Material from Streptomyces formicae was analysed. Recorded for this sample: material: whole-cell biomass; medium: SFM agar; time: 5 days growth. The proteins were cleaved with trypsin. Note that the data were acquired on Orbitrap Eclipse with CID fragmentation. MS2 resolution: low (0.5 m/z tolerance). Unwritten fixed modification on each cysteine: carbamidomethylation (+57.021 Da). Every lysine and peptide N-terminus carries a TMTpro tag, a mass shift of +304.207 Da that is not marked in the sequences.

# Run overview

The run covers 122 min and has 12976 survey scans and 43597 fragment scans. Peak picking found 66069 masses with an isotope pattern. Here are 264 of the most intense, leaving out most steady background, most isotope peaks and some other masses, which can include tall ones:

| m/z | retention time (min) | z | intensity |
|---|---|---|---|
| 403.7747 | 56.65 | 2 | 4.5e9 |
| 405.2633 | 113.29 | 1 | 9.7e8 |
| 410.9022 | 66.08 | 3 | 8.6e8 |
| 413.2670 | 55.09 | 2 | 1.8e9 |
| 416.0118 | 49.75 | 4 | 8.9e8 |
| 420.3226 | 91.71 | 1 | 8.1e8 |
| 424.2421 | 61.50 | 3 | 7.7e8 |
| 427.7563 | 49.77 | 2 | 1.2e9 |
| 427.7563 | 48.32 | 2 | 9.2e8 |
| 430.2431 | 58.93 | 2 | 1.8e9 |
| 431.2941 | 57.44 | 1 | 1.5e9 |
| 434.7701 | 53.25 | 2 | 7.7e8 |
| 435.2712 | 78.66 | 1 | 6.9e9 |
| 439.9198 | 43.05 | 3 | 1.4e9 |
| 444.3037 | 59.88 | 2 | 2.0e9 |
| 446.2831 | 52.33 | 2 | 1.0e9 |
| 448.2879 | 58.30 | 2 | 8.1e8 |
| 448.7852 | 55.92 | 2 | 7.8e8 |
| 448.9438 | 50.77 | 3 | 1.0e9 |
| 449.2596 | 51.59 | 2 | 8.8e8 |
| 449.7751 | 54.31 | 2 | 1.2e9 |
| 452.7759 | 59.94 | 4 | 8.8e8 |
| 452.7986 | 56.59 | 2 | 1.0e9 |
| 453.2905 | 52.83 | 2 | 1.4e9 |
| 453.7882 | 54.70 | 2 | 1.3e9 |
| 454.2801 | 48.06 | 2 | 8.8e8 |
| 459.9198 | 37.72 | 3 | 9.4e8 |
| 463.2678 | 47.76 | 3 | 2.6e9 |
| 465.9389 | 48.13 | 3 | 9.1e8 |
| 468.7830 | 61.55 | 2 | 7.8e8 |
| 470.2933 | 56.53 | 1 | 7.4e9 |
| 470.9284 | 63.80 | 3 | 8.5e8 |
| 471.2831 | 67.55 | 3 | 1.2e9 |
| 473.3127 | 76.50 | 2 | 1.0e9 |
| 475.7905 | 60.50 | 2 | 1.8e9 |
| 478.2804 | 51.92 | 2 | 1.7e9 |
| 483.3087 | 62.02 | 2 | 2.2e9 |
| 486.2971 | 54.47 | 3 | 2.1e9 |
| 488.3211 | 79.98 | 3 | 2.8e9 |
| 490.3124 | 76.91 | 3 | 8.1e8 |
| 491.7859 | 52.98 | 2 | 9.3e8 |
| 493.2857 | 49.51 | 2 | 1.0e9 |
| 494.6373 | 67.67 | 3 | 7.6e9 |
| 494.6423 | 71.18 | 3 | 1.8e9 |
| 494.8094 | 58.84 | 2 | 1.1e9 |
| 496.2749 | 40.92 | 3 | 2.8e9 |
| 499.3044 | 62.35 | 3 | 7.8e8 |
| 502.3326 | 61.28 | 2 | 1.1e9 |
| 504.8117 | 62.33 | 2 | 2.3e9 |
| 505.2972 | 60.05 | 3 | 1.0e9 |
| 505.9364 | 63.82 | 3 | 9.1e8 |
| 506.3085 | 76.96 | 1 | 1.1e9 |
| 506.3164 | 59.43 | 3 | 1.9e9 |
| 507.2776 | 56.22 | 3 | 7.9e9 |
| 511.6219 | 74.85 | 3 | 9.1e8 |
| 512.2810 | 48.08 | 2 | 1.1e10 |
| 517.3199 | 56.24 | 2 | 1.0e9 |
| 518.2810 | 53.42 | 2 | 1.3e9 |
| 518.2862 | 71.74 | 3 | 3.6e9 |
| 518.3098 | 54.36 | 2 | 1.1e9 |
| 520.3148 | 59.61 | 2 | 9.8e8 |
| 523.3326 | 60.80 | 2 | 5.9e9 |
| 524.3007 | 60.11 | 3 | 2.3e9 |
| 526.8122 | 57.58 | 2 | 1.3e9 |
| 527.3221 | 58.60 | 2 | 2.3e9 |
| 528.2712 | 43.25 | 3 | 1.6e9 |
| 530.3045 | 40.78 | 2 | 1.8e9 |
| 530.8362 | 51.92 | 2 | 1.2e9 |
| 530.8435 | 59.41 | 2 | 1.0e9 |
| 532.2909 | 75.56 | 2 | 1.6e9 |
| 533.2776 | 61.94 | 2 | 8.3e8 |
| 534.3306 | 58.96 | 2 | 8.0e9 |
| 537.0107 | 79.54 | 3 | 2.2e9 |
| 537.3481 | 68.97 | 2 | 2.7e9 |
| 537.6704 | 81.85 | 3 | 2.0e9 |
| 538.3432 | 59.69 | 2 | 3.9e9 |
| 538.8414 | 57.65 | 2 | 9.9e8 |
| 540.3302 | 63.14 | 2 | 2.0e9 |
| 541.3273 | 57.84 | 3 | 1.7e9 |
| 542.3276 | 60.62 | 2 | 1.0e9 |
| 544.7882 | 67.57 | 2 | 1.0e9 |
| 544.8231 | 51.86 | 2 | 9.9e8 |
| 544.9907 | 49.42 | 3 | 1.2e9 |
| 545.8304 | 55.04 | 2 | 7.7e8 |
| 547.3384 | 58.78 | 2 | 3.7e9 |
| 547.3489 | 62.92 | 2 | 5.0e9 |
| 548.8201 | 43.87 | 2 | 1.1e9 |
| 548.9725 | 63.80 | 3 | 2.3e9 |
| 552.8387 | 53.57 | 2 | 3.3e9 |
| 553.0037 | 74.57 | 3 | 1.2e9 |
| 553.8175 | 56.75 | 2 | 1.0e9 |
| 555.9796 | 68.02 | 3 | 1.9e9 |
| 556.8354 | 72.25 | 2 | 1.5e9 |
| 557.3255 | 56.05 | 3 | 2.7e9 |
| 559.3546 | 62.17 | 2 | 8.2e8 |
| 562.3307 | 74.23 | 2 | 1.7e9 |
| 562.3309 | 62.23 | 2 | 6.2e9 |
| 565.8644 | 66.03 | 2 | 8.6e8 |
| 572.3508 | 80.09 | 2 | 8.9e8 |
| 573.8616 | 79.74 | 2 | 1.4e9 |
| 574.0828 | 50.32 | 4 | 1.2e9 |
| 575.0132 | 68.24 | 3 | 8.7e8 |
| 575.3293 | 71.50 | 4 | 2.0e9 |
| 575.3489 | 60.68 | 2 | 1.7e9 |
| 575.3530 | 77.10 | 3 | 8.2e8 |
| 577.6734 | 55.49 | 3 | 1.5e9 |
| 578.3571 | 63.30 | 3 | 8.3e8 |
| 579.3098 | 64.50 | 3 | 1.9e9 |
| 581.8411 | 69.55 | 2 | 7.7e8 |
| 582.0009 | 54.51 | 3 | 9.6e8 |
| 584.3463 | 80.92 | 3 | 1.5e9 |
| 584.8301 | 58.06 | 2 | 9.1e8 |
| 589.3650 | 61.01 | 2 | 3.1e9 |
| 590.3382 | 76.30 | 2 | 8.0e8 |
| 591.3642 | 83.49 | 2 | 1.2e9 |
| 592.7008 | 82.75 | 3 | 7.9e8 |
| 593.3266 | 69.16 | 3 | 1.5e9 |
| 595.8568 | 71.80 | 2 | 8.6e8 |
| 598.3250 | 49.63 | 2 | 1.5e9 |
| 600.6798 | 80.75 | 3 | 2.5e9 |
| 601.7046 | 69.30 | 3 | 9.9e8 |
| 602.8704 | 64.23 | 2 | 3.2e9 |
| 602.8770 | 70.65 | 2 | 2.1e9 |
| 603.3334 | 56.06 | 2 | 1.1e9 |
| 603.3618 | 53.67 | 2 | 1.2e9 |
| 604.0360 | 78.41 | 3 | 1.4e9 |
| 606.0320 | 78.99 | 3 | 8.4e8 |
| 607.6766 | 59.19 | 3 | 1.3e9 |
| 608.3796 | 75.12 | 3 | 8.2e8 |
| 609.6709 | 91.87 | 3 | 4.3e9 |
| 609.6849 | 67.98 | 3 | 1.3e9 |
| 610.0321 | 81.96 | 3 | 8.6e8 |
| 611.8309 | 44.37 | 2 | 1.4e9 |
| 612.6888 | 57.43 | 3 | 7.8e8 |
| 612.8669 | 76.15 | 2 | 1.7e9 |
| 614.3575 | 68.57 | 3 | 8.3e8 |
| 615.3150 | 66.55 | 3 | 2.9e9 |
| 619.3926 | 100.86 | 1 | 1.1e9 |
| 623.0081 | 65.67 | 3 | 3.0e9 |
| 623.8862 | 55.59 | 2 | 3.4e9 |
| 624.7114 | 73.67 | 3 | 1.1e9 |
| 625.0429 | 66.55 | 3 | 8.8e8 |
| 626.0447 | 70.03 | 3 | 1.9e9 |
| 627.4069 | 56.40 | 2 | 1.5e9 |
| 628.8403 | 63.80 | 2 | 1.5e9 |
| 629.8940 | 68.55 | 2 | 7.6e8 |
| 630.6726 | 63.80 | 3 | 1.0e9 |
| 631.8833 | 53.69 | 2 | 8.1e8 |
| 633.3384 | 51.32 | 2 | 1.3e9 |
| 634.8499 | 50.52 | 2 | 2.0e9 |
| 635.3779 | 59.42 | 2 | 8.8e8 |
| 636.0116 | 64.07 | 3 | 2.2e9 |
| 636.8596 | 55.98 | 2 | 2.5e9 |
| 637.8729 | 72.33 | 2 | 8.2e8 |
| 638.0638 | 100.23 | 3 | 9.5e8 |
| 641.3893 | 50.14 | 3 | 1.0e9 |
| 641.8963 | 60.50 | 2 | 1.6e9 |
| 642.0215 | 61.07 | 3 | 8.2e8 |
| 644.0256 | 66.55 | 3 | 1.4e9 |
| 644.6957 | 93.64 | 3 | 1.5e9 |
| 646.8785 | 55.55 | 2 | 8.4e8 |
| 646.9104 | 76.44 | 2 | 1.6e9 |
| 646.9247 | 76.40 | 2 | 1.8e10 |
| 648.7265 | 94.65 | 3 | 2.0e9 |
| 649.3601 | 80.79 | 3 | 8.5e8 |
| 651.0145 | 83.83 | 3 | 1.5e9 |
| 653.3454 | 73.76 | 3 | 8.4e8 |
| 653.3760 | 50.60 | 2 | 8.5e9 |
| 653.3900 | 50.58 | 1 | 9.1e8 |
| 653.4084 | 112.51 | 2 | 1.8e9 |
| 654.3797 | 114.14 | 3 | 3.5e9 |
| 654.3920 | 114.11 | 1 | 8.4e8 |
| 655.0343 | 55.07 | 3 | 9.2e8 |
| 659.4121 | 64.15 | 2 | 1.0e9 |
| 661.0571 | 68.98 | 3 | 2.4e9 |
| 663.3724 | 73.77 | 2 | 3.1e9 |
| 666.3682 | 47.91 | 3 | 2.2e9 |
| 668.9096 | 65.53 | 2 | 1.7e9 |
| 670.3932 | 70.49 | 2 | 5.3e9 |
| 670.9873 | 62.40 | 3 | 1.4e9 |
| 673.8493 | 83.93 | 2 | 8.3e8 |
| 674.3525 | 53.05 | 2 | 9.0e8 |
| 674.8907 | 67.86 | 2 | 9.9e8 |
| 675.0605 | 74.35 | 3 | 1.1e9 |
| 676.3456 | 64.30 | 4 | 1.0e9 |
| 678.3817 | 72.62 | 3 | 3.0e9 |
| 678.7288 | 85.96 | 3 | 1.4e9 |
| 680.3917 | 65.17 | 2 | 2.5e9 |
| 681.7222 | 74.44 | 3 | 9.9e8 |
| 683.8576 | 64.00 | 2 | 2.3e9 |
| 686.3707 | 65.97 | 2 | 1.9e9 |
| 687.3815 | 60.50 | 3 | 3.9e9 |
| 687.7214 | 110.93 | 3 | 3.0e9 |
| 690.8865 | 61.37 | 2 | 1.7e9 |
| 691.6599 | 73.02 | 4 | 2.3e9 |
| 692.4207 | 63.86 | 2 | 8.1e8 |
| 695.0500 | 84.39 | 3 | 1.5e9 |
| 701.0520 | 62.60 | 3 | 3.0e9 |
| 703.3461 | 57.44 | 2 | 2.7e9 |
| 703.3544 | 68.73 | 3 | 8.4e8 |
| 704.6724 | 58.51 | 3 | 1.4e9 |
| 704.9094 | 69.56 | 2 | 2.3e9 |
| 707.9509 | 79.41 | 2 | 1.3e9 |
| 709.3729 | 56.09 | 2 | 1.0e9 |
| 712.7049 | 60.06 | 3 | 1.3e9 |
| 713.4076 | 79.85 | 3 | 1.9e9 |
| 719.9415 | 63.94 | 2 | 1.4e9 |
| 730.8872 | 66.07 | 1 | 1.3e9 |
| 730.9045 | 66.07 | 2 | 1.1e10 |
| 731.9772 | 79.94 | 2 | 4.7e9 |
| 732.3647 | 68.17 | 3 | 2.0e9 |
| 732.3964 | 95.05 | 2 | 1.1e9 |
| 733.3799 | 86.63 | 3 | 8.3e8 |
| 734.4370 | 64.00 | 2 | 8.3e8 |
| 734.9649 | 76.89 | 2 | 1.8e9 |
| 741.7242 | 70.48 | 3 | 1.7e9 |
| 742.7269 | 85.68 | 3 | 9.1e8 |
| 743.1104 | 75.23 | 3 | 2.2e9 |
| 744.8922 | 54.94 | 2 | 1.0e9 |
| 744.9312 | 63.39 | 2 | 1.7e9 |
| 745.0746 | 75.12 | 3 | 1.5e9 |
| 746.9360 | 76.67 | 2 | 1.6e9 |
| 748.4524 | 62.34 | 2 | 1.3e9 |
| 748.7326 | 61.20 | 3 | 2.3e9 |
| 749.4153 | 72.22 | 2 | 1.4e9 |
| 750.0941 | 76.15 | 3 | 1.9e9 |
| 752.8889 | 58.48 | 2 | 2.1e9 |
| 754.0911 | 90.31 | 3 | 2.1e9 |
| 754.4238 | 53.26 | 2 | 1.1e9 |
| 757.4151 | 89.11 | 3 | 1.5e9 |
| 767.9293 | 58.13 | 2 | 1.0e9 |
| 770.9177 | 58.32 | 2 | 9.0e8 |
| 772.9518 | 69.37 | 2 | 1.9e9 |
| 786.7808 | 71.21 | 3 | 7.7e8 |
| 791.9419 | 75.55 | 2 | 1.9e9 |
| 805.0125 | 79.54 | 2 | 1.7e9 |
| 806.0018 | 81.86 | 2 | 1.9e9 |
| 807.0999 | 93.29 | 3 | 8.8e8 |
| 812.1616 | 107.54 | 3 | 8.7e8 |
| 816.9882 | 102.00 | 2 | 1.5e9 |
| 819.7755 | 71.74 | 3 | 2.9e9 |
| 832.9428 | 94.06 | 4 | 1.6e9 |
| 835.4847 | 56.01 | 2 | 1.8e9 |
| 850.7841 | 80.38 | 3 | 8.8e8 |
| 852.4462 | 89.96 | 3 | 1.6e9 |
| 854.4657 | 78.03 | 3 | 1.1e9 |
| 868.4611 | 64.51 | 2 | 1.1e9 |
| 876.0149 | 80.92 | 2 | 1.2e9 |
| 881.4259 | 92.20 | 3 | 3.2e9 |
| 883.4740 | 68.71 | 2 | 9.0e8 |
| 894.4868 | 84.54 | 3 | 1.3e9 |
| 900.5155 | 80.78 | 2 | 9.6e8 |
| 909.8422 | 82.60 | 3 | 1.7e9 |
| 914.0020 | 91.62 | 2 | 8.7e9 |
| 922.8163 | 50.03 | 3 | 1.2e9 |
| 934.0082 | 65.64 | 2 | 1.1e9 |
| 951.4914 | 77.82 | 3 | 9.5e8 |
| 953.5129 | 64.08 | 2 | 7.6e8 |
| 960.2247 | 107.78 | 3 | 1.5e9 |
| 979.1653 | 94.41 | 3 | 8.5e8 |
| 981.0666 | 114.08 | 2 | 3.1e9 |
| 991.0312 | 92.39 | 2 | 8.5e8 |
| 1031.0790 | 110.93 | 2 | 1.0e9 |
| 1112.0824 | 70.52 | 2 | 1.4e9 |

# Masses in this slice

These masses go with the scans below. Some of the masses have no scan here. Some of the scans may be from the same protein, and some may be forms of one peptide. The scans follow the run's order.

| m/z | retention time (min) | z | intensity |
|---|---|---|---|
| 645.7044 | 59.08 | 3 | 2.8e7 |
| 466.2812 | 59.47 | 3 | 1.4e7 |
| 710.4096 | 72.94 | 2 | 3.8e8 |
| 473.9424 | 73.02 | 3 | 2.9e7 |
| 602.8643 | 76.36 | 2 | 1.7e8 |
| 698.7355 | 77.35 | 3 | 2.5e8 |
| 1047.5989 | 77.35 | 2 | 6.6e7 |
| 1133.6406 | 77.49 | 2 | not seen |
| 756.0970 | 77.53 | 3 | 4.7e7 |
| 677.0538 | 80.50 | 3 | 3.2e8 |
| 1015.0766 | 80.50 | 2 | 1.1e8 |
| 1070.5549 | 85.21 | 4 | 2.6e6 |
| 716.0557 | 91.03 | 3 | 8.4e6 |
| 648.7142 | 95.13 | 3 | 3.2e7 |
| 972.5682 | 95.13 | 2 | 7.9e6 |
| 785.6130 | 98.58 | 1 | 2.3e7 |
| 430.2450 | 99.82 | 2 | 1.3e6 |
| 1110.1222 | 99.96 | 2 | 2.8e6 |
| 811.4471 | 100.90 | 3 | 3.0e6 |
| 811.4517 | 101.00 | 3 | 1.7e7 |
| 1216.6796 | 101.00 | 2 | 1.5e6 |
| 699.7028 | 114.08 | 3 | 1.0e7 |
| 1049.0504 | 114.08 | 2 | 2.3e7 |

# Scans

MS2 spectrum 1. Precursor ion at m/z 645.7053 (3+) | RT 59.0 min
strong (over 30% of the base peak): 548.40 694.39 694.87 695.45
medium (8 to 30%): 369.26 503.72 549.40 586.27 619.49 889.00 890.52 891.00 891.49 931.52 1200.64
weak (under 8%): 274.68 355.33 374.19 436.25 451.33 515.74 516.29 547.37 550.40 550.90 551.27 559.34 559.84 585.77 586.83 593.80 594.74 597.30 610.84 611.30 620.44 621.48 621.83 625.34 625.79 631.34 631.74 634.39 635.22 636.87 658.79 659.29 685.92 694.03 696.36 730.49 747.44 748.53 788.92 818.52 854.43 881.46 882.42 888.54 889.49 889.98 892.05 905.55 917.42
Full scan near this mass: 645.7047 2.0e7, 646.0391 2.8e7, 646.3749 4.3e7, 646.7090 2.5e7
First choice: MPLQQQSAQAPK, 0.90
Protein: Cytochrome bc1 complex cytochrome c subunit (KY5_2135c, A0A291Q6P0)
Peak annotations:
* 451.33 = y1
* 548.40 = y2
* 619.49 = y3
* 747.44 = y4
* 818.52 = y5
* 905.55 = y6
* 436.25 = b1
* 559.34 = b7++
* 694.39 = b10++
* 586.27 = b8-H2O++ or b8-NH3++
* 549.40 = y2 isotope
* 620.44 = y3 isotope

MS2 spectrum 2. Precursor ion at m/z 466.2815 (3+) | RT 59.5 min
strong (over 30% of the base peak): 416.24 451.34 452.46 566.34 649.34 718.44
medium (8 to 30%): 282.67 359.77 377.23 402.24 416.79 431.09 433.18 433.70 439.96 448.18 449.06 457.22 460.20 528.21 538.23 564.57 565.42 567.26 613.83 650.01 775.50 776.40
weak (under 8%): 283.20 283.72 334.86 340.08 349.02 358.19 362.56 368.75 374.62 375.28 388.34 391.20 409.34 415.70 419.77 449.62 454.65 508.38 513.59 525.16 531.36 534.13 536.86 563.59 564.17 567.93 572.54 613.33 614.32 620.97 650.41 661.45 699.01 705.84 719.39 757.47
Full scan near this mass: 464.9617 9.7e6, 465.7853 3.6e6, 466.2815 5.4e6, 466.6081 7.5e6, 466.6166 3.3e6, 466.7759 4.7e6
First choice: TESPGGLK, 0.90
Protein: Cytochrome bc1 complex cytochrome c subunit (KY5_2135c, A0A291Q6P0)
Peak annotations:
* 451.34 = y1
* 564.57 = y2
* 282.67 = y2++
* 775.50 = y5
* 776.40 = b5

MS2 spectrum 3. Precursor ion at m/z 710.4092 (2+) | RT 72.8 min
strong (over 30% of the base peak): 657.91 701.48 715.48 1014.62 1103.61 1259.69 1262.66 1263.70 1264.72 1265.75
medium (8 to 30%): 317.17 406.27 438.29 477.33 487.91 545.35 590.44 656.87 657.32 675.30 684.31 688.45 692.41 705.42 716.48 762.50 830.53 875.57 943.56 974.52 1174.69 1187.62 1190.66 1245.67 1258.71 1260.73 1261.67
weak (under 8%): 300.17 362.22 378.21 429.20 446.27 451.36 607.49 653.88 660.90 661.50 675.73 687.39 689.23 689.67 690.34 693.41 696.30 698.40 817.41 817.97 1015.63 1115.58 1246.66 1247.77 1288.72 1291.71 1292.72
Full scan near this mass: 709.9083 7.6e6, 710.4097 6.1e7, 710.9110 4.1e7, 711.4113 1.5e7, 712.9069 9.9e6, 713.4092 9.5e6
First choice: TAIDGLVEAAR, 0.99
Protein: Oxidoreductase (KY5_0336, A0A291Q1J1)
Peak annotations:
* 317.17 = y3
* 446.27 = y4
* 545.35 = y5
* 715.48 = y7
* 830.53 = y8
* 943.56 = y9
* 1014.62 = y10
* 406.27 = b1
* 477.33 = b2
* 590.44 = b3
* 705.42 = b4
* 762.50 = b5
* 875.57 = b6
* 974.52 = b7
* 1103.61 = b8
* 1174.69 = b9
* 1245.67 = b10
* 300.17 = y3-NH3
* 429.20 = y4-NH3
* 698.40 = y7-NH3
* 687.39 = b4-H2O
* 378.21 = a1
* 701.48 = precursor-H2O++
* 716.48 = y7 isotope
* 1015.63 = y10 isotope
* 1246.66 = b10 isotope

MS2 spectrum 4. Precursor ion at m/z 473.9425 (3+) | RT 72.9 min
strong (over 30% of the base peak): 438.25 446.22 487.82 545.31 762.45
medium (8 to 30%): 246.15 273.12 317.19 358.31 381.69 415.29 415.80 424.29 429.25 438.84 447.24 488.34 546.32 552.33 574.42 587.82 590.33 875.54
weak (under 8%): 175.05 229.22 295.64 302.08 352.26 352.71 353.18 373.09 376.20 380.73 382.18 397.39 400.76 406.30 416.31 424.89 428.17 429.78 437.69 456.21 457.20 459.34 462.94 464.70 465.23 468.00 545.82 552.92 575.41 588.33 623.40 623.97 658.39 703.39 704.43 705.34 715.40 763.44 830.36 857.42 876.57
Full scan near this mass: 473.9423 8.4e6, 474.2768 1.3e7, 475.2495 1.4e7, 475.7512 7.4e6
The same neutral mass as scan 3, in a different charge state and at about the same time. The peaks in common include scan 3's b4, b5, b6, y3, y4, y5, y7 and y8.
First choice: TAIDGLVEAAR, 0.99
Protein: Oxidoreductase (KY5_0336, A0A291Q1J1)
Peak annotations:
* 175.05 = y1
* 246.15 = y2
* 317.19 = y3
* 446.22 = y4
* 545.31 = y5
* 273.12 = y5++
* 658.39 = y6
* 715.40 = y7
* 358.31 = y7++
* 830.36 = y8
* 415.80 = y8++
* 406.30 = b1
* 590.33 = b3
* 705.34 = b4
* 762.45 = b5
* 381.69 = b5++
* 875.54 = b6
* 438.25 = b6++
* 487.82 = b7++
* 552.33 = b8++
* 587.82 = b9++
* 623.40 = b10++
* 459.34 = b2-H2O
* 429.25 = y4-NH3 or b6-H2O++
* 447.24 = y4 isotope
* 763.44 = b5 isotope
* 876.57 = b6 isotope

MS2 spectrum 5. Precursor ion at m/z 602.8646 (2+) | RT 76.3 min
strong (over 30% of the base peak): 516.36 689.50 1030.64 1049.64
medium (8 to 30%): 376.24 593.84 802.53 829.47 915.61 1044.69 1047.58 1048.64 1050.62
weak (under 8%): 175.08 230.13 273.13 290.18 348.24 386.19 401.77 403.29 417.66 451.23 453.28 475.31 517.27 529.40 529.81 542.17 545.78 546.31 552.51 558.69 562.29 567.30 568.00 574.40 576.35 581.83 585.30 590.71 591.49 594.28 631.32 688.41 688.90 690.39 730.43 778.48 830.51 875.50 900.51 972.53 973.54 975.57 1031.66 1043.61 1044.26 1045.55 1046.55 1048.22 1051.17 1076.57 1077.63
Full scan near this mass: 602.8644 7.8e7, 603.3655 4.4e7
First choice: AVVDILDR, 0.99
Protein: Butyryl-CoA dehydrogenase (KY5_1549, A0A291Q503)
Peak annotations:
* 175.08 = y1
* 290.18 = y2
* 403.29 = y3
* 516.36 = y4
* 730.43 = y6
* 829.47 = y7
* 376.24 = b1
* 475.31 = b2
* 574.40 = b3
* 689.50 = b4
* 802.53 = b5
* 915.61 = b6
* 1030.64 = b7
* 273.13 = y2-NH3
* 386.19 = y3-NH3
* 546.31 = a3
* 593.84 = precursor-H2O++
* 517.27 = y4 isotope
* 690.39 = b4 isotope
* 830.51 = y7 isotope
* 1031.66 = b7 isotope

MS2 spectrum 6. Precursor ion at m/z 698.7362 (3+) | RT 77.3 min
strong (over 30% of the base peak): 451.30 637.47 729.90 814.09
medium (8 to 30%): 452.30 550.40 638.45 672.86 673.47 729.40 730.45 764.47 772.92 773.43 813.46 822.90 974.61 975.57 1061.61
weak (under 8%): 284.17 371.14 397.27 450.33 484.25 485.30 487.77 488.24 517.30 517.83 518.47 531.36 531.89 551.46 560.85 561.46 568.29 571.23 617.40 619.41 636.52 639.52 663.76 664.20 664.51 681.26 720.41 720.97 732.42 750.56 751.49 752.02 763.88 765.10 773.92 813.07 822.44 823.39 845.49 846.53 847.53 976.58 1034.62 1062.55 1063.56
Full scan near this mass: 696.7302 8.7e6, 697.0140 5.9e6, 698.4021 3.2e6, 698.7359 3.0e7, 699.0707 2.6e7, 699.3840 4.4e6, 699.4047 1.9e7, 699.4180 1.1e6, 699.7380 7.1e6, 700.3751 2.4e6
First choice: GGVVDLESPDAISVK, 0.99
Protein: Trypsin-like protease (KY5_1984c, A0A291Q5W9)
Peak annotations:
* 451.30 = y1
* 550.40 = y2
* 637.47 = y3
* 750.56 = y4
* 517.30 = y7++
* 560.85 = y8++
* 617.40 = b4
* 732.42 = b5
* 845.49 = b6
* 974.61 = b7
* 487.77 = b7++
* 1061.61 = b8
* 531.36 = b8++
* 672.86 = b11++
* 729.40 = b12++
* 772.92 = b13++
* 822.90 = b14++
* 619.41 = y3-H2O
* 813.46 = b14-H2O++
* 452.30 = y1 isotope
* 551.46 = y2 isotope
* 638.45 = y3 isotope
* 751.49 = y4 isotope
* 846.53 = b6 isotope
* 975.57 = b7 isotope
* 1062.55 = b8 isotope

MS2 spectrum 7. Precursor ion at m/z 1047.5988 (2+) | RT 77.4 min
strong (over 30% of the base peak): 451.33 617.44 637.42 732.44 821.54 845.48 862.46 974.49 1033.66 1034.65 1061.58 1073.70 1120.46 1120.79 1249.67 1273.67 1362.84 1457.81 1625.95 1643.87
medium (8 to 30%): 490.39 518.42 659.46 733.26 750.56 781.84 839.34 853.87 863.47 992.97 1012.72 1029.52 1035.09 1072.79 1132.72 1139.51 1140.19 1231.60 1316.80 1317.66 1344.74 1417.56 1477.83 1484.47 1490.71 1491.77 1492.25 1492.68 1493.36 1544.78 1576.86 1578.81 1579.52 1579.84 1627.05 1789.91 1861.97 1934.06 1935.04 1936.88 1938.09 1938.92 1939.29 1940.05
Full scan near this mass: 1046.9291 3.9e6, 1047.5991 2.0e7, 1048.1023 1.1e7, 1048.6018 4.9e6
Same neutral mass as scan 6, in a different charge state and at about the same time. Recurring here: scan 6's b4, b5, b6, b7, b8, y1, y3 and y4.
First choice: GGVVDLESPDAISVK, 0.99
Protein: Trypsin-like protease (KY5_1984c, A0A291Q5W9)
Peak annotations:
* 451.33 = y1
* 637.42 = y3
* 750.56 = y4
* 821.54 = y5
* 1033.66 = y7
* 1120.79 = y8
* 1249.67 = y9
* 1362.84 = y10
* 1477.83 = y11
* 1576.86 = y12
* 518.42 = b3
* 617.44 = b4
* 732.44 = b5
* 845.48 = b6
* 974.49 = b7
* 1061.58 = b8
* 1273.67 = b10
* 1344.74 = b11
* 1457.81 = b12
* 1544.78 = b13
* 1643.87 = b14
* 1231.60 = y9-H2O
* 1625.95 = b14-H2O
* 490.39 = a3
* 733.26 = b5 isotope
* 1034.65 = y7 isotope
* 1627.05 = b14-H2O isotope

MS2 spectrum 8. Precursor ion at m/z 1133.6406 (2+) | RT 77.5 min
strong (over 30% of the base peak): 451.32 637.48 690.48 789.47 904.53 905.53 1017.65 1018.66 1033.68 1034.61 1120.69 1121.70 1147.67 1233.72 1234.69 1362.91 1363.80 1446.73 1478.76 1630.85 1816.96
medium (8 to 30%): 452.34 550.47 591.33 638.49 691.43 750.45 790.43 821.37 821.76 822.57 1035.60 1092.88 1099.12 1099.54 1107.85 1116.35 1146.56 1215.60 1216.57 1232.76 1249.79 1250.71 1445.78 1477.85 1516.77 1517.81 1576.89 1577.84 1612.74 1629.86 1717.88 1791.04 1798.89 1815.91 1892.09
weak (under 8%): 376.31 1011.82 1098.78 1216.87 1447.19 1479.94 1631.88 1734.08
Against scan 6, this peptide measures about 172.08 Da heavier. Shared peaks include that scan's y1, y2, y3 and y4. Shifted by that mass: that scan's b4 to 789.47 (b6 here), b5 to 904.53 (b7 here), b6 to 1017.65 (b8 here), b7 to 1146.56 (b9 here), b8 to 1233.72 (b10 here).
First choice: ATGGVVDLESPDAISVK, 0.99
Protein: Trypsin-like protease (KY5_1984c, A0A291Q5W9)
Peak annotations:
* 451.32 = y1
* 550.47 = y2
* 637.48 = y3
* 750.45 = y4
* 821.76 = y5
* 1033.68 = y7
* 1120.69 = y8
* 1249.79 = y9
* 1362.91 = y10
* 1477.85 = y11
* 1576.89 = y12
* 376.31 = b1
* 591.33 = b4
* 690.48 = b5
* 789.47 = b6
* 904.53 = b7
* 1017.65 = b8
* 1146.56 = b9
* 1233.72 = b10
* 1445.78 = b12
* 1516.77 = b13
* 1629.86 = b14
* 1815.91 = b16
* 1232.76 = y9-NH3
* 1215.60 = b10-H2O
* 452.34 = y1 isotope
* 638.49 = y3 isotope
* 691.43 = b5 isotope
* 790.43 = b6 isotope
* 905.53 = b7 isotope
* 1121.70 = y8 isotope

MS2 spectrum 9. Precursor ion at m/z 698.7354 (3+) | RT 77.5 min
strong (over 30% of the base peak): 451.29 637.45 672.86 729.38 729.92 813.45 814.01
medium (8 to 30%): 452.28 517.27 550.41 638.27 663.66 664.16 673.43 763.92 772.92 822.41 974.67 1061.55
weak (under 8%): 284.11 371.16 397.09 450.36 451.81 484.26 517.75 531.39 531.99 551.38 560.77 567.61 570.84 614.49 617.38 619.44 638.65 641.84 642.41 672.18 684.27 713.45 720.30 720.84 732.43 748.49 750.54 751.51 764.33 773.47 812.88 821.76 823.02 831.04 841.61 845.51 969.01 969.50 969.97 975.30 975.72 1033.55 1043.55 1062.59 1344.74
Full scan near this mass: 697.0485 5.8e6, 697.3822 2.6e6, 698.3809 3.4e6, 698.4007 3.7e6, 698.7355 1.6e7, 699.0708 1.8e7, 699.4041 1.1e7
Same neutral mass as scan 7, in a different charge state and at about the same time. Shared peaks include scan 7's b6, b7, b8, b11, y1, y3, y4 and y7.
First choice: GGVVDLESPDAISVK, 0.99
Protein: Trypsin-like protease (KY5_1984c, A0A291Q5W9)
Peak annotations:
* 451.29 = y1
* 550.41 = y2
* 637.45 = y3
* 750.54 = y4
* 1033.55 = y7
* 517.27 = y7++
* 560.77 = y8++
* 617.38 = b4
* 732.43 = b5
* 845.51 = b6
* 974.67 = b7
* 1061.55 = b8
* 531.39 = b8++
* 1344.74 = b11
* 672.86 = b11++
* 729.38 = b12++
* 772.92 = b13++
* 822.41 = b14++
* 619.44 = y3-H2O
* 1043.55 = b8-H2O
* 570.84 = b9-H2O++
* 664.16 = b11-H2O++
* 763.92 = b13-H2O++
* 813.45 = b14-H2O++
* 551.38 = y2 isotope
* 638.27 = y3 isotope
* 751.51 = y4 isotope
* 1062.59 = b8 isotope

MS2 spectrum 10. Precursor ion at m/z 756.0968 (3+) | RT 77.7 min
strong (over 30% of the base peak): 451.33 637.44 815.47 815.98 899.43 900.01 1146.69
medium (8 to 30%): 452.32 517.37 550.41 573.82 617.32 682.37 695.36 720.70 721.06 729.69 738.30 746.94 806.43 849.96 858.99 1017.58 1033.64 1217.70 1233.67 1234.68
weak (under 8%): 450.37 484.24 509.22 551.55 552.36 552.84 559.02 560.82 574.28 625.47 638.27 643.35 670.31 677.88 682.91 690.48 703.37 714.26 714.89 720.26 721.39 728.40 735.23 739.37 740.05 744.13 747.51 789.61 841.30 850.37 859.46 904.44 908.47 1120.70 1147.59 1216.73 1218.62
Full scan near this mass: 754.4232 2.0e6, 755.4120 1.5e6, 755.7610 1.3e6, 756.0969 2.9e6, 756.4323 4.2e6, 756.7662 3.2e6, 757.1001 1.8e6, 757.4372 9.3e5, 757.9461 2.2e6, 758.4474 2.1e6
Same neutral mass as scan 8, at another charge and at about the same time. Recurring here: scan 8's b8, b9, b10, y1, y2, y3, y7 and y8.
First choice: ATGGVVDLESPDAISVK, 0.99
Protein: Trypsin-like protease (KY5_1984c, A0A291Q5W9)
Peak annotations:
* 451.33 = y1
* 550.41 = y2
* 637.44 = y3
* 1033.64 = y7
* 517.37 = y7++
* 1120.70 = y8
* 560.82 = y8++
* 625.47 = y9++
* 682.37 = y10++
* 690.48 = b5
* 904.44 = b7
* 1017.58 = b8
* 1146.69 = b9
* 573.82 = b9++
* 1233.67 = b10
* 617.32 = b10++
* 815.47 = b14++
* 858.99 = b15++
* 908.47 = b16++
* 806.43 = b14-H2O++
* 849.96 = b15-H2O++
* 899.43 = b16-H2O++
* 452.32 = y1 isotope
* 551.55 = y2 isotope
* 638.27 = y3 isotope
* 1147.59 = b9 isotope
* 1234.68 = b10 isotope

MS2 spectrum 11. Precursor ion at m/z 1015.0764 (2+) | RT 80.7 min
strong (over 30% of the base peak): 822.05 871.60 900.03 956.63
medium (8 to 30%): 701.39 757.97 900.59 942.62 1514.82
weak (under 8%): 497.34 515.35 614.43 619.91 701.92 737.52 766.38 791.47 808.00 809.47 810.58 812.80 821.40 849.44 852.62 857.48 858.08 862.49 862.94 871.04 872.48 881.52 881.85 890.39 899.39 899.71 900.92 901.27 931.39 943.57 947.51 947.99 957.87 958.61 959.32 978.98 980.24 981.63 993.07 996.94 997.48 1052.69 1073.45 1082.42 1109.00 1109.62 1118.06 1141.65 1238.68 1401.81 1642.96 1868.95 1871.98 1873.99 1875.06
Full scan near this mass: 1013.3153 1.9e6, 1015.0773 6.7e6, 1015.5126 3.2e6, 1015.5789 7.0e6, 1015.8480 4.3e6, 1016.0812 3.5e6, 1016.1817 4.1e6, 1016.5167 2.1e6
First choice: KDEAGEYIQVGIV, 0.99
Protein: Trypsin-like protease (KY5_1984c, A0A291Q5W9)
Peak annotations:
* 515.35 = y5
* 737.52 = b1
* 852.62 = b2
* 981.63 = b3
* 1052.69 = b4
* 1238.68 = b6
* 619.91 = b6++
* 1401.81 = b7
* 701.39 = b7++
* 1514.82 = b8
* 757.97 = b8++
* 1642.96 = b9
* 822.05 = b9++
* 871.60 = b10++
* 900.03 = b11++
* 956.63 = b12++

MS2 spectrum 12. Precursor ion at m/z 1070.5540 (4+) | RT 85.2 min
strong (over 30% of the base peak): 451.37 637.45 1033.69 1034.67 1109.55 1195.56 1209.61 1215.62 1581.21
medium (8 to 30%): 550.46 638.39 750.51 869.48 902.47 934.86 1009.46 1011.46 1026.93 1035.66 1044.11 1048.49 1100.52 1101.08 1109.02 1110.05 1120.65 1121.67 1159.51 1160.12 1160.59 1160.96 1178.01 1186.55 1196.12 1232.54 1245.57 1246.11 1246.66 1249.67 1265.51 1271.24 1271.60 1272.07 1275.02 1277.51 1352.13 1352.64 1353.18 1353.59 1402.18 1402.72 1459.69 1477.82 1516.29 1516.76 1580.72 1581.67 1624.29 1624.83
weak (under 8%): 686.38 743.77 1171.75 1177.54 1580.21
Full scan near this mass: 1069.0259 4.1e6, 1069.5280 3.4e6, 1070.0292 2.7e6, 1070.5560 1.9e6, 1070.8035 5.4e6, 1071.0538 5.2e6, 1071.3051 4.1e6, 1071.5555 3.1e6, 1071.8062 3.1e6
Compared with scan 10, this peptide measures about 2012.92 Da heavier. Shared peaks include scan 10's y1, y2, y3, y7 and y8. Shifted by that mass, divided by the ion's charge: that scan's b9++ to 1580.21 (b29++ here).
First choice: DVVLTAAHCVDGSGDNTSITATGGVVDLESPDAISVK, 0.90
Protein: Trypsin-like protease (KY5_1984c, A0A291Q5W9)
Peak annotations:
* 451.37 = y1
* 550.46 = y2
* 637.45 = y3
* 750.51 = y4
* 1033.69 = y7
* 1120.65 = y8
* 1249.67 = y9
* 1477.82 = y11
* 1271.60 = b9
* 743.77 = b11++
* 1109.02 = b19++
* 1159.51 = b20++
* 1195.56 = b21++
* 1245.57 = b22++
* 1352.13 = b25++
* 1580.21 = b29++
* 638.39 = y3 isotope
* 1034.67 = y7 isotope
* 1121.67 = y8 isotope

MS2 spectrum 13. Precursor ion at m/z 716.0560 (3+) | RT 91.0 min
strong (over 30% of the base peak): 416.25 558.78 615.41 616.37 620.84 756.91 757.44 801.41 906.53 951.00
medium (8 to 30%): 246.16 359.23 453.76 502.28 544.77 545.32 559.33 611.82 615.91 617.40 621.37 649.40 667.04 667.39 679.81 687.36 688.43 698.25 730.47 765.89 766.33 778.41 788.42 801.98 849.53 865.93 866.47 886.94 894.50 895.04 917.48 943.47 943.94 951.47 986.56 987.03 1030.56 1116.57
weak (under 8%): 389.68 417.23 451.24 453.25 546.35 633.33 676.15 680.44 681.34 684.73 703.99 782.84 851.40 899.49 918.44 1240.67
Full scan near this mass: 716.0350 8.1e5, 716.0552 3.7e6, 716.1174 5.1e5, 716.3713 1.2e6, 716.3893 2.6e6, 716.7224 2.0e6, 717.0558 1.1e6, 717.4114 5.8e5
First choice: CIAEAGPILETAAEGIAR, 0.99
Protein: Glycerate kinase (KY5_6775, A0A291QK16)
Peak annotations:
* 246.16 = y2
* 359.23 = y3
* 416.25 = y4
* 545.32 = y5
* 616.37 = y6
* 687.36 = y7
* 788.42 = y8
* 917.48 = y9
* 1030.56 = y10
* 1240.67 = y12
* 620.84 = y12++
* 778.41 = b4
* 389.68 = b4++
* 849.53 = b5
* 906.53 = b6
* 502.28 = b7++
* 1116.57 = b8
* 558.78 = b8++
* 615.41 = b9++
* 679.81 = b10++
* 730.47 = b11++
* 765.89 = b12++
* 801.41 = b13++
* 865.93 = b14++
* 894.50 = b15++
* 951.00 = b16++
* 986.56 = b17++
* 899.49 = y9-H2O
* 611.82 = y12-H2O++
* 756.91 = b12-H2O++
* 649.40 = b3 or y13++
* 417.23 = y4 isotope
* 546.35 = y5 isotope
* 617.40 = y6 isotope
* 918.44 = y9 isotope

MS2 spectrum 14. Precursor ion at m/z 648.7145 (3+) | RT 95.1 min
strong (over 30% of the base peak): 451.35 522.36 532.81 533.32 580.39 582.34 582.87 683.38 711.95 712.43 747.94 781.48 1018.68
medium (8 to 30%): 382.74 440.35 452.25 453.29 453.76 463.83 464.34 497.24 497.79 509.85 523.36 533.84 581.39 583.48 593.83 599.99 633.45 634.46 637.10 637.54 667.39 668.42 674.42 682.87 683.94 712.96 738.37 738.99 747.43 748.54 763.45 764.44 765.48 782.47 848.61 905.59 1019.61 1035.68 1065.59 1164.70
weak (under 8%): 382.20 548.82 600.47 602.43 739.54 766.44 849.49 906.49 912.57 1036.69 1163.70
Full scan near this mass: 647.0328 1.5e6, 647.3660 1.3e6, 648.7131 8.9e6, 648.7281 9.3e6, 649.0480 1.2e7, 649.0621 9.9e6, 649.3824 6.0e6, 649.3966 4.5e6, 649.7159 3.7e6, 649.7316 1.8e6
First choice: IIAYLDAVNSEK, 0.99
Protein: Cytochrome bc1 complex cytochrome c subunit (KY5_2135c, A0A291Q6P0)
Peak annotations:
* 451.35 = y1
* 580.39 = y2
* 667.39 = y3
* 781.48 = y4
* 602.43 = b3
* 497.79 = b6++
* 532.81 = b7++
* 1163.70 = b8
* 582.34 = b8++
* 683.38 = b10++
* 763.45 = y4-H2O
* 747.43 = b11++ or b4-H2O
* 452.25 = y1 isotope
* 581.39 = y2 isotope
* 668.42 = y3 isotope
* 782.47 = y4 isotope

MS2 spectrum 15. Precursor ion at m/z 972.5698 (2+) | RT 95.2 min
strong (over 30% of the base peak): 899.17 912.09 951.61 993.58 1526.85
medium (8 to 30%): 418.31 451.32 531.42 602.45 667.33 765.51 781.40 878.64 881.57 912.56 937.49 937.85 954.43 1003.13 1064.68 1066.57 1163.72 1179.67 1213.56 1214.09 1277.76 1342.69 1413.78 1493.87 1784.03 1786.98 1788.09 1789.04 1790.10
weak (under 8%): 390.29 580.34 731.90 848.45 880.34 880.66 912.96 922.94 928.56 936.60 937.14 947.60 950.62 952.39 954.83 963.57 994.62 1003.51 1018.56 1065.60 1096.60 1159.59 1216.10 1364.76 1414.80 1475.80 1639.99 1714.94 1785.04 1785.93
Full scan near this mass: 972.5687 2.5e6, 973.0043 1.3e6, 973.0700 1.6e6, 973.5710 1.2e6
Same neutral mass as scan 14, in a different charge state and at about the same time. Recurring here: scan 14's b3, b8, y1, y2, y3 and y4.
First choice: IIAYLDAVNSEK, 0.99
Protein: Cytochrome bc1 complex cytochrome c subunit (KY5_2135c, A0A291Q6P0)
Peak annotations:
* 451.32 = y1
* 580.34 = y2
* 667.33 = y3
* 781.40 = y4
* 880.66 = y5
* 951.61 = y6
* 1066.57 = y7
* 1179.67 = y8
* 1342.69 = y9
* 1413.78 = y10
* 1526.85 = y11
* 418.31 = b1
* 531.42 = b2
* 602.45 = b3
* 765.51 = b4
* 878.64 = b5
* 993.58 = b6
* 1064.68 = b7
* 1163.72 = b8
* 1277.76 = b9
* 1364.76 = b10
* 1493.87 = b11
* 1475.80 = b11-H2O
* 390.29 = a1
* 963.57 = precursor-H2O++
* 994.62 = b6 isotope
* 1065.60 = b7 isotope
* 1414.80 = y10 isotope

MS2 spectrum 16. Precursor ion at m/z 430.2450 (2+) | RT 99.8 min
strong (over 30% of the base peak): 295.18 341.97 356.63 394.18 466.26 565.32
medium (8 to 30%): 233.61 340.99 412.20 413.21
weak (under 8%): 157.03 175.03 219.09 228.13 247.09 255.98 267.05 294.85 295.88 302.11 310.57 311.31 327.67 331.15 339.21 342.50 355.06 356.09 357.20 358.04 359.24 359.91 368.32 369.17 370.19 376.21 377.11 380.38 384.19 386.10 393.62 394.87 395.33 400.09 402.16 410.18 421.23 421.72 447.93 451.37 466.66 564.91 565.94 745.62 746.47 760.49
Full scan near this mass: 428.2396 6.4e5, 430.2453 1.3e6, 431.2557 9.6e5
First choice: no reliable match

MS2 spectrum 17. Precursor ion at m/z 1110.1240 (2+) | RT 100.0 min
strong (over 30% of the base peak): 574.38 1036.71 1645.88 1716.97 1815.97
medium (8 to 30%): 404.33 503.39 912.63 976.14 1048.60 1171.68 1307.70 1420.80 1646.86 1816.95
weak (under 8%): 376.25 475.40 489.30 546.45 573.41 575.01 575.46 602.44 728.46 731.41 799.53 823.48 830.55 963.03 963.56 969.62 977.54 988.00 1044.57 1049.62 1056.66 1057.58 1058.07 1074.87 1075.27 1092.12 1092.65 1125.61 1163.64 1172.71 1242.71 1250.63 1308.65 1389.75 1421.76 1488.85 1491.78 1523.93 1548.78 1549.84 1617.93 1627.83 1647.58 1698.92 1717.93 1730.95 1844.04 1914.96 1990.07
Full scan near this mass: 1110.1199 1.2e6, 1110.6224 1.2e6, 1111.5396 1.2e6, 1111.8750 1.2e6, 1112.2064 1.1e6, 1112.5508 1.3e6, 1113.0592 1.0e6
First choice: VVAPGAIGSDAFVELLGSGR, 0.99
Protein: Polyketide beta-ketoacyl synthase (KY5_6669c, A0A291QJI6)
Peak annotations:
* 376.25 = y4
* 489.30 = y5
* 602.44 = y6
* 731.41 = y7
* 830.55 = y8
* 977.54 = y9
* 1048.60 = y10
* 1163.64 = y11
* 1250.63 = y12
* 1307.70 = y13
* 1420.80 = y14
* 1491.78 = y15
* 1548.78 = y16
* 1645.88 = y17
* 823.48 = y17++
* 1716.97 = y18
* 1815.97 = y19
* 404.33 = b1
* 503.39 = b2
* 574.38 = b3
* 728.46 = b5
* 799.53 = b6
* 912.63 = b7
* 969.62 = b8
* 1056.66 = b9
* 1171.68 = b10
* 1242.71 = b11
* 1389.75 = b12
* 1488.85 = b13
* 1617.93 = b14
* 1730.95 = b15
* 1844.04 = b16
* 1627.83 = y17-H2O
* 1698.92 = y18-H2O
* 475.40 = a2
* 546.45 = a3
* 1049.62 = y10 isotope
* 1172.71 = b10 isotope
* 1308.65 = y13 isotope
* 1421.76 = y14 isotope
* 1549.84 = y16 isotope
* 1646.86 = y17 isotope
* 1717.93 = y18 isotope
* 1816.95 = y19 isotope

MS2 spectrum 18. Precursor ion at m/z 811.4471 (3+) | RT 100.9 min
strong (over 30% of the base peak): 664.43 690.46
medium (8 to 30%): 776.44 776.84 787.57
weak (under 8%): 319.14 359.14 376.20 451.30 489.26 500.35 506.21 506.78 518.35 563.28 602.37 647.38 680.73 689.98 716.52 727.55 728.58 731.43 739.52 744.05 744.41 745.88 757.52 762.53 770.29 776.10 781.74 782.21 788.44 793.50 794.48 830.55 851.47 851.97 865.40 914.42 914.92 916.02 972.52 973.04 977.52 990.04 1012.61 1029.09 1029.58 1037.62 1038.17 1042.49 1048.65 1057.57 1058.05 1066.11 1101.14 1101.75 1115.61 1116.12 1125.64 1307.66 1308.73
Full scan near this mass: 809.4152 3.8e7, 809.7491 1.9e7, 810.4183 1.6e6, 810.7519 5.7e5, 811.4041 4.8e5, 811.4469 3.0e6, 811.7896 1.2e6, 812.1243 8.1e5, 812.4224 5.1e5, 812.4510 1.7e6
Compared with scan 17, the neutral mass is about 213.09 Da heavier. The peaks in common include that scan's y4 and y7. Shifted by that mass: scan 17's b2 to 716.52 (b5 here), b3 to 787.57 (b6 here).
First choice: GVGVVAPGAIGSDAFVELLGSGR, 0.90
Protein: Polyketide beta-ketoacyl synthase (KY5_6669c, A0A291QJI6)
Peak annotations:
* 376.20 = y4
* 731.43 = y7
* 518.35 = b3
* 716.52 = b5
* 787.57 = b6
* 728.58 = b14++
* 916.02 = b17++
* 972.52 = b18++
* 1029.09 = b19++
* 1057.57 = b20++
* 788.44 = b6 isotope

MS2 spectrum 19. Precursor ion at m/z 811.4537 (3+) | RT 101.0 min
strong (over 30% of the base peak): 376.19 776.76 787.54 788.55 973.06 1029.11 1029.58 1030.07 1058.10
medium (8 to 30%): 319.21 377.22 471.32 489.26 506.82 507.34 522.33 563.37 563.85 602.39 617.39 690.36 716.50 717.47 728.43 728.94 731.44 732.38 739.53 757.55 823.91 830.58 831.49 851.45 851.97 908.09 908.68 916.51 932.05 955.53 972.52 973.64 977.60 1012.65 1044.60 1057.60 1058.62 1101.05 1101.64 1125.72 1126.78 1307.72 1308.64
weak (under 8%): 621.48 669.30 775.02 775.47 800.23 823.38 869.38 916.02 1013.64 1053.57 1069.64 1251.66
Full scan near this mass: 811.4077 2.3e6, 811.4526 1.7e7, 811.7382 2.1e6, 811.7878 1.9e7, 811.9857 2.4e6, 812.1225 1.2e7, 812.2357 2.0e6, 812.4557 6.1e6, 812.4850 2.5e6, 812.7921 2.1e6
Same precursor as scan 18 and at about the same time. The peaks in common include scan 18's b6, b14++, b17++, b18++, b19++, b20++, y4 and y7.
First choice: GVGVVAPGAIGSDAFVELLGSGR, 0.99
Protein: Polyketide beta-ketoacyl synthase (KY5_6669c, A0A291QJI6)
Peak annotations:
* 319.21 = y3
* 376.19 = y4
* 489.26 = y5
* 602.39 = y6
* 731.44 = y7
* 830.58 = y8
* 977.60 = y9
* 1307.72 = y13
* 775.02 = y16++
* 823.91 = y17++
* 908.68 = y19++
* 617.39 = b4
* 716.50 = b5
* 787.54 = b6
* 1012.65 = b9
* 1125.72 = b10
* 728.43 = b14++
* 851.97 = b16++
* 916.02 = b17++
* 972.52 = b18++
* 1029.11 = b19++
* 1057.60 = b20++
* 1101.05 = b21++
* 471.32 = y5-H2O or b8++
* 377.22 = y4 isotope
* 717.47 = b5 isotope
* 732.38 = y7 isotope
* 788.55 = b6 isotope
* 1013.64 = b9 isotope
* 1126.78 = b10 isotope

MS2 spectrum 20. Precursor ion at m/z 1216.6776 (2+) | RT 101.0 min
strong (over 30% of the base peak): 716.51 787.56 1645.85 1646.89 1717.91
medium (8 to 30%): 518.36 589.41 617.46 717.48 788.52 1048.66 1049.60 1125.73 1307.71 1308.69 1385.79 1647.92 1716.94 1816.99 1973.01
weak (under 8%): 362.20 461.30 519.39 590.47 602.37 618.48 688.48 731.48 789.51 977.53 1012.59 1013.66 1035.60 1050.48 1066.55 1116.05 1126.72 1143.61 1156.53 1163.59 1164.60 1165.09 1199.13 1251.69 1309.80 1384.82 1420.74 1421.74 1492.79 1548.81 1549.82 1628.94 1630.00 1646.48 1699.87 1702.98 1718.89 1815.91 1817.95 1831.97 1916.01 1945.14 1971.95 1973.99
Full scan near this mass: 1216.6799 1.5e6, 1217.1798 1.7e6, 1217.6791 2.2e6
Same neutral mass as scan 19, in a different charge state and at about the same time. Shared peaks include that scan's b5, b6, b9, b10, y6, y7, y9 and y13.
First choice: GVGVVAPGAIGSDAFVELLGSGR, 0.99
Protein: Polyketide beta-ketoacyl synthase (KY5_6669c, A0A291QJI6)
Peak annotations:
* 602.37 = y6
* 731.48 = y7
* 977.53 = y9
* 1048.66 = y10
* 1163.59 = y11
* 1307.71 = y13
* 1420.74 = y14
* 1548.81 = y16
* 1645.85 = y17
* 1716.94 = y18
* 1815.91 = y19
* 1971.95 = y21
* 362.20 = b1
* 461.30 = b2
* 518.36 = b3
* 617.46 = b4
* 716.51 = b5
* 787.56 = b6
* 1012.59 = b9
* 1125.73 = b10
* 1384.82 = b13
* 1628.94 = y17-NH3
* 1699.87 = y18-NH3
* 1164.60 = b11-H2O
* 1251.69 = b12-H2O
* 589.41 = a4
* 688.48 = a5
* 519.39 = b3 isotope
* 618.48 = b4 isotope
* 717.48 = b5 isotope
* 788.52 = b6 isotope
* 1013.66 = b9 isotope
* 1630.00 = y17-NH3 isotope

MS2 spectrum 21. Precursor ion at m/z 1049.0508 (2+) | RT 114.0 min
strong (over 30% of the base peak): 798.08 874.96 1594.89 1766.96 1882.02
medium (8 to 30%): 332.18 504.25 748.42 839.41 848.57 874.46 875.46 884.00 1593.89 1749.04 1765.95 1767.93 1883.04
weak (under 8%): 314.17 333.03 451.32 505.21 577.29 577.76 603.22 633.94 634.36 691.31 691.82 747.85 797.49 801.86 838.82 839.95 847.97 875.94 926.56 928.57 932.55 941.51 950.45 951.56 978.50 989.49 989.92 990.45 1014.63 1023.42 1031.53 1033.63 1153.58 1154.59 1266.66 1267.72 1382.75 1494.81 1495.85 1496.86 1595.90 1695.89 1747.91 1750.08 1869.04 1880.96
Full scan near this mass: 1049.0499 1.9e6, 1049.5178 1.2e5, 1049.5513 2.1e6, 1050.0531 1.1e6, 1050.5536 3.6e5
First choice: YGSLAEEVLDLVTADPT, 0.90
Protein: glycerol-3-phosphate dehydrogenase (KY5_4861, A0A291QDU9)
Peak annotations:
* 332.18 = y3
* 504.25 = y5
* 603.22 = y6
* 1153.58 = b8
* 1266.66 = b9
* 1494.81 = b11
* 1593.89 = b12
* 1765.95 = b14
* 1880.96 = b15
* 314.17 = y3-H2O
* 926.56 = y9-H2O
* 1154.59 = y11-H2O
* 1747.91 = b14-H2O
* 505.21 = y5 isotope

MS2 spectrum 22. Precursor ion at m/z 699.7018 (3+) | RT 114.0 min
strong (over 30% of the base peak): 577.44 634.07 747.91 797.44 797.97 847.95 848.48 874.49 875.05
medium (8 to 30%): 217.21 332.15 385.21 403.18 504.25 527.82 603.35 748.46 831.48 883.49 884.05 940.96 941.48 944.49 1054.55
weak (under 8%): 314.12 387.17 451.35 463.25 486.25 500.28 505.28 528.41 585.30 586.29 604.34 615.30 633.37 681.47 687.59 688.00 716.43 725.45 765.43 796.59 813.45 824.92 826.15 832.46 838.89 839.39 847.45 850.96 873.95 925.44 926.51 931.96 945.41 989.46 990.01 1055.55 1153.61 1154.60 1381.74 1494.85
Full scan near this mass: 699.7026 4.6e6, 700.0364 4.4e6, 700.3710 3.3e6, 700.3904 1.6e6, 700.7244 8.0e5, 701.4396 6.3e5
Same neutral mass as scan 21, in a different charge state and at about the same time. Recurring here: scan 21's b8, b11, y3, y5 and y6.
First choice: YGSLAEEVLDLVTADPT, 0.90
Protein: glycerol-3-phosphate dehydrogenase (KY5_4861, A0A291QDU9)
Peak annotations:
* 217.21 = y2
* 332.15 = y3
* 403.18 = y4
* 504.25 = y5
* 603.35 = y6
* 716.43 = y7
* 831.48 = y8
* 944.49 = y9
* 725.45 = b4
* 796.59 = b5
* 925.44 = b6
* 1054.55 = b7
* 527.82 = b7++
* 1153.61 = b8
* 577.44 = b8++
* 634.07 = b9++
* 1381.74 = b10
* 1494.85 = b11
* 747.91 = b11++
* 797.44 = b12++
* 847.95 = b13++
* 883.49 = b14++
* 941.48 = b15++
* 989.46 = b16++
* 314.12 = y3-H2O
* 385.21 = y4-H2O
* 486.25 = y5-H2O
* 585.30 = y6-H2O
* 813.45 = y8-H2O
* 926.51 = y9-H2O
* 1154.60 = y11-H2O
* 874.49 = b14-H2O++
* 931.96 = b15-H2O++
* 505.28 = y5 isotope
* 604.34 = y6 isotope
* 832.46 = y8 isotope
* 945.41 = y9 isotope
* 1055.55 = b7 isotope

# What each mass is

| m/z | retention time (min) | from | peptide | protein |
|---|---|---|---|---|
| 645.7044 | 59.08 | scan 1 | MPLQQQSAQAPK | Cytochrome bc1 complex cytochrome c subunit (A0A291Q6P0) |
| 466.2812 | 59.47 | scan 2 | TESPGGLK | Cytochrome bc1 complex cytochrome c subunit (A0A291Q6P0) |
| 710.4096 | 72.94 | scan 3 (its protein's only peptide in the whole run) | TAIDGLVEAAR | Oxidoreductase (A0A291Q1J1) (rests on one peptide) |
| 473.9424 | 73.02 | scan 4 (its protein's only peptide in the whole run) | TAIDGLVEAAR | Oxidoreductase (A0A291Q1J1) (rests on one peptide) |
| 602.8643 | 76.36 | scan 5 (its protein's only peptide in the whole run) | AVVDILDR | Butyryl-CoA dehydrogenase (A0A291Q503) (rests on one peptide) |
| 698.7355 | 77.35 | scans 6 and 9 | GGVVDLESPDAISVK | Trypsin-like protease (A0A291Q5W9) |
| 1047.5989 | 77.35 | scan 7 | GGVVDLESPDAISVK | Trypsin-like protease (A0A291Q5W9) |
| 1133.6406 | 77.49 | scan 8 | ATGGVVDLESPDAISVK | Trypsin-like protease (A0A291Q5W9) |
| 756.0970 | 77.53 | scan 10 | ATGGVVDLESPDAISVK | Trypsin-like protease (A0A291Q5W9) |
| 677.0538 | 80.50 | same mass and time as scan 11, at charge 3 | KDEAGEYIQVGIV | Trypsin-like protease (A0A291Q5W9) |
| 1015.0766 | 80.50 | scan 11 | KDEAGEYIQVGIV | Trypsin-like protease (A0A291Q5W9) |
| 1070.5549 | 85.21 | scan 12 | DVVLTAAHCVDGSGDNTSITATGGVVDLESPDAISVK | Trypsin-like protease (A0A291Q5W9) |
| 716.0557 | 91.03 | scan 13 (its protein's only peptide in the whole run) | CIAEAGPILETAAEGIAR | Glycerate kinase (A0A291QK16) (rests on one peptide) |
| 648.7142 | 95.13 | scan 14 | IIAYLDAVNSEK | Cytochrome bc1 complex cytochrome c subunit (A0A291Q6P0) |
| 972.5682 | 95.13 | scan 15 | IIAYLDAVNSEK | Cytochrome bc1 complex cytochrome c subunit (A0A291Q6P0) |
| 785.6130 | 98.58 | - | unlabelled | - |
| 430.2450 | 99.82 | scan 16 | unlabelled | - |
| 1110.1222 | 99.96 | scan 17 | VVAPGAIGSDAFVELLGSGR | Polyketide beta-ketoacyl synthase (A0A291QJI6) |
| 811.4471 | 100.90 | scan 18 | GVGVVAPGAIGSDAFVELLGSGR | Polyketide beta-ketoacyl synthase (A0A291QJI6) |
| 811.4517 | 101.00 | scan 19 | GVGVVAPGAIGSDAFVELLGSGR | Polyketide beta-ketoacyl synthase (A0A291QJI6) |
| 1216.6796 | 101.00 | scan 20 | GVGVVAPGAIGSDAFVELLGSGR | Polyketide beta-ketoacyl synthase (A0A291QJI6) |
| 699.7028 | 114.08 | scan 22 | YGSLAEEVLDLVTADPT | glycerol-3-phosphate dehydrogenase (A0A291QDU9) |
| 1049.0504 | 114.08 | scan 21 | YGSLAEEVLDLVTADPT | glycerol-3-phosphate dehydrogenase (A0A291QDU9) |

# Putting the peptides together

- Scans 1, 2, 14 and 15: 3 peptides of Cytochrome bc1 complex cytochrome c subunit (KY5_2135c, A0A291Q6P0). These scans cover residues 94-105 and 212-231 of its 269 residues.
- Scans 6, 7, 8, 9, 10, 11 and 12: 4 peptides of Trypsin-like protease (KY5_1984c, A0A291Q5W9). These scans cover residues 84-120 and 233-245 of its 277 residues.
- Scans 17, 18, 19 and 20: 2 peptides of Polyketide beta-ketoacyl synthase (KY5_6669c, A0A291QJI6). These scans cover residues 9-31 of its 420 residues.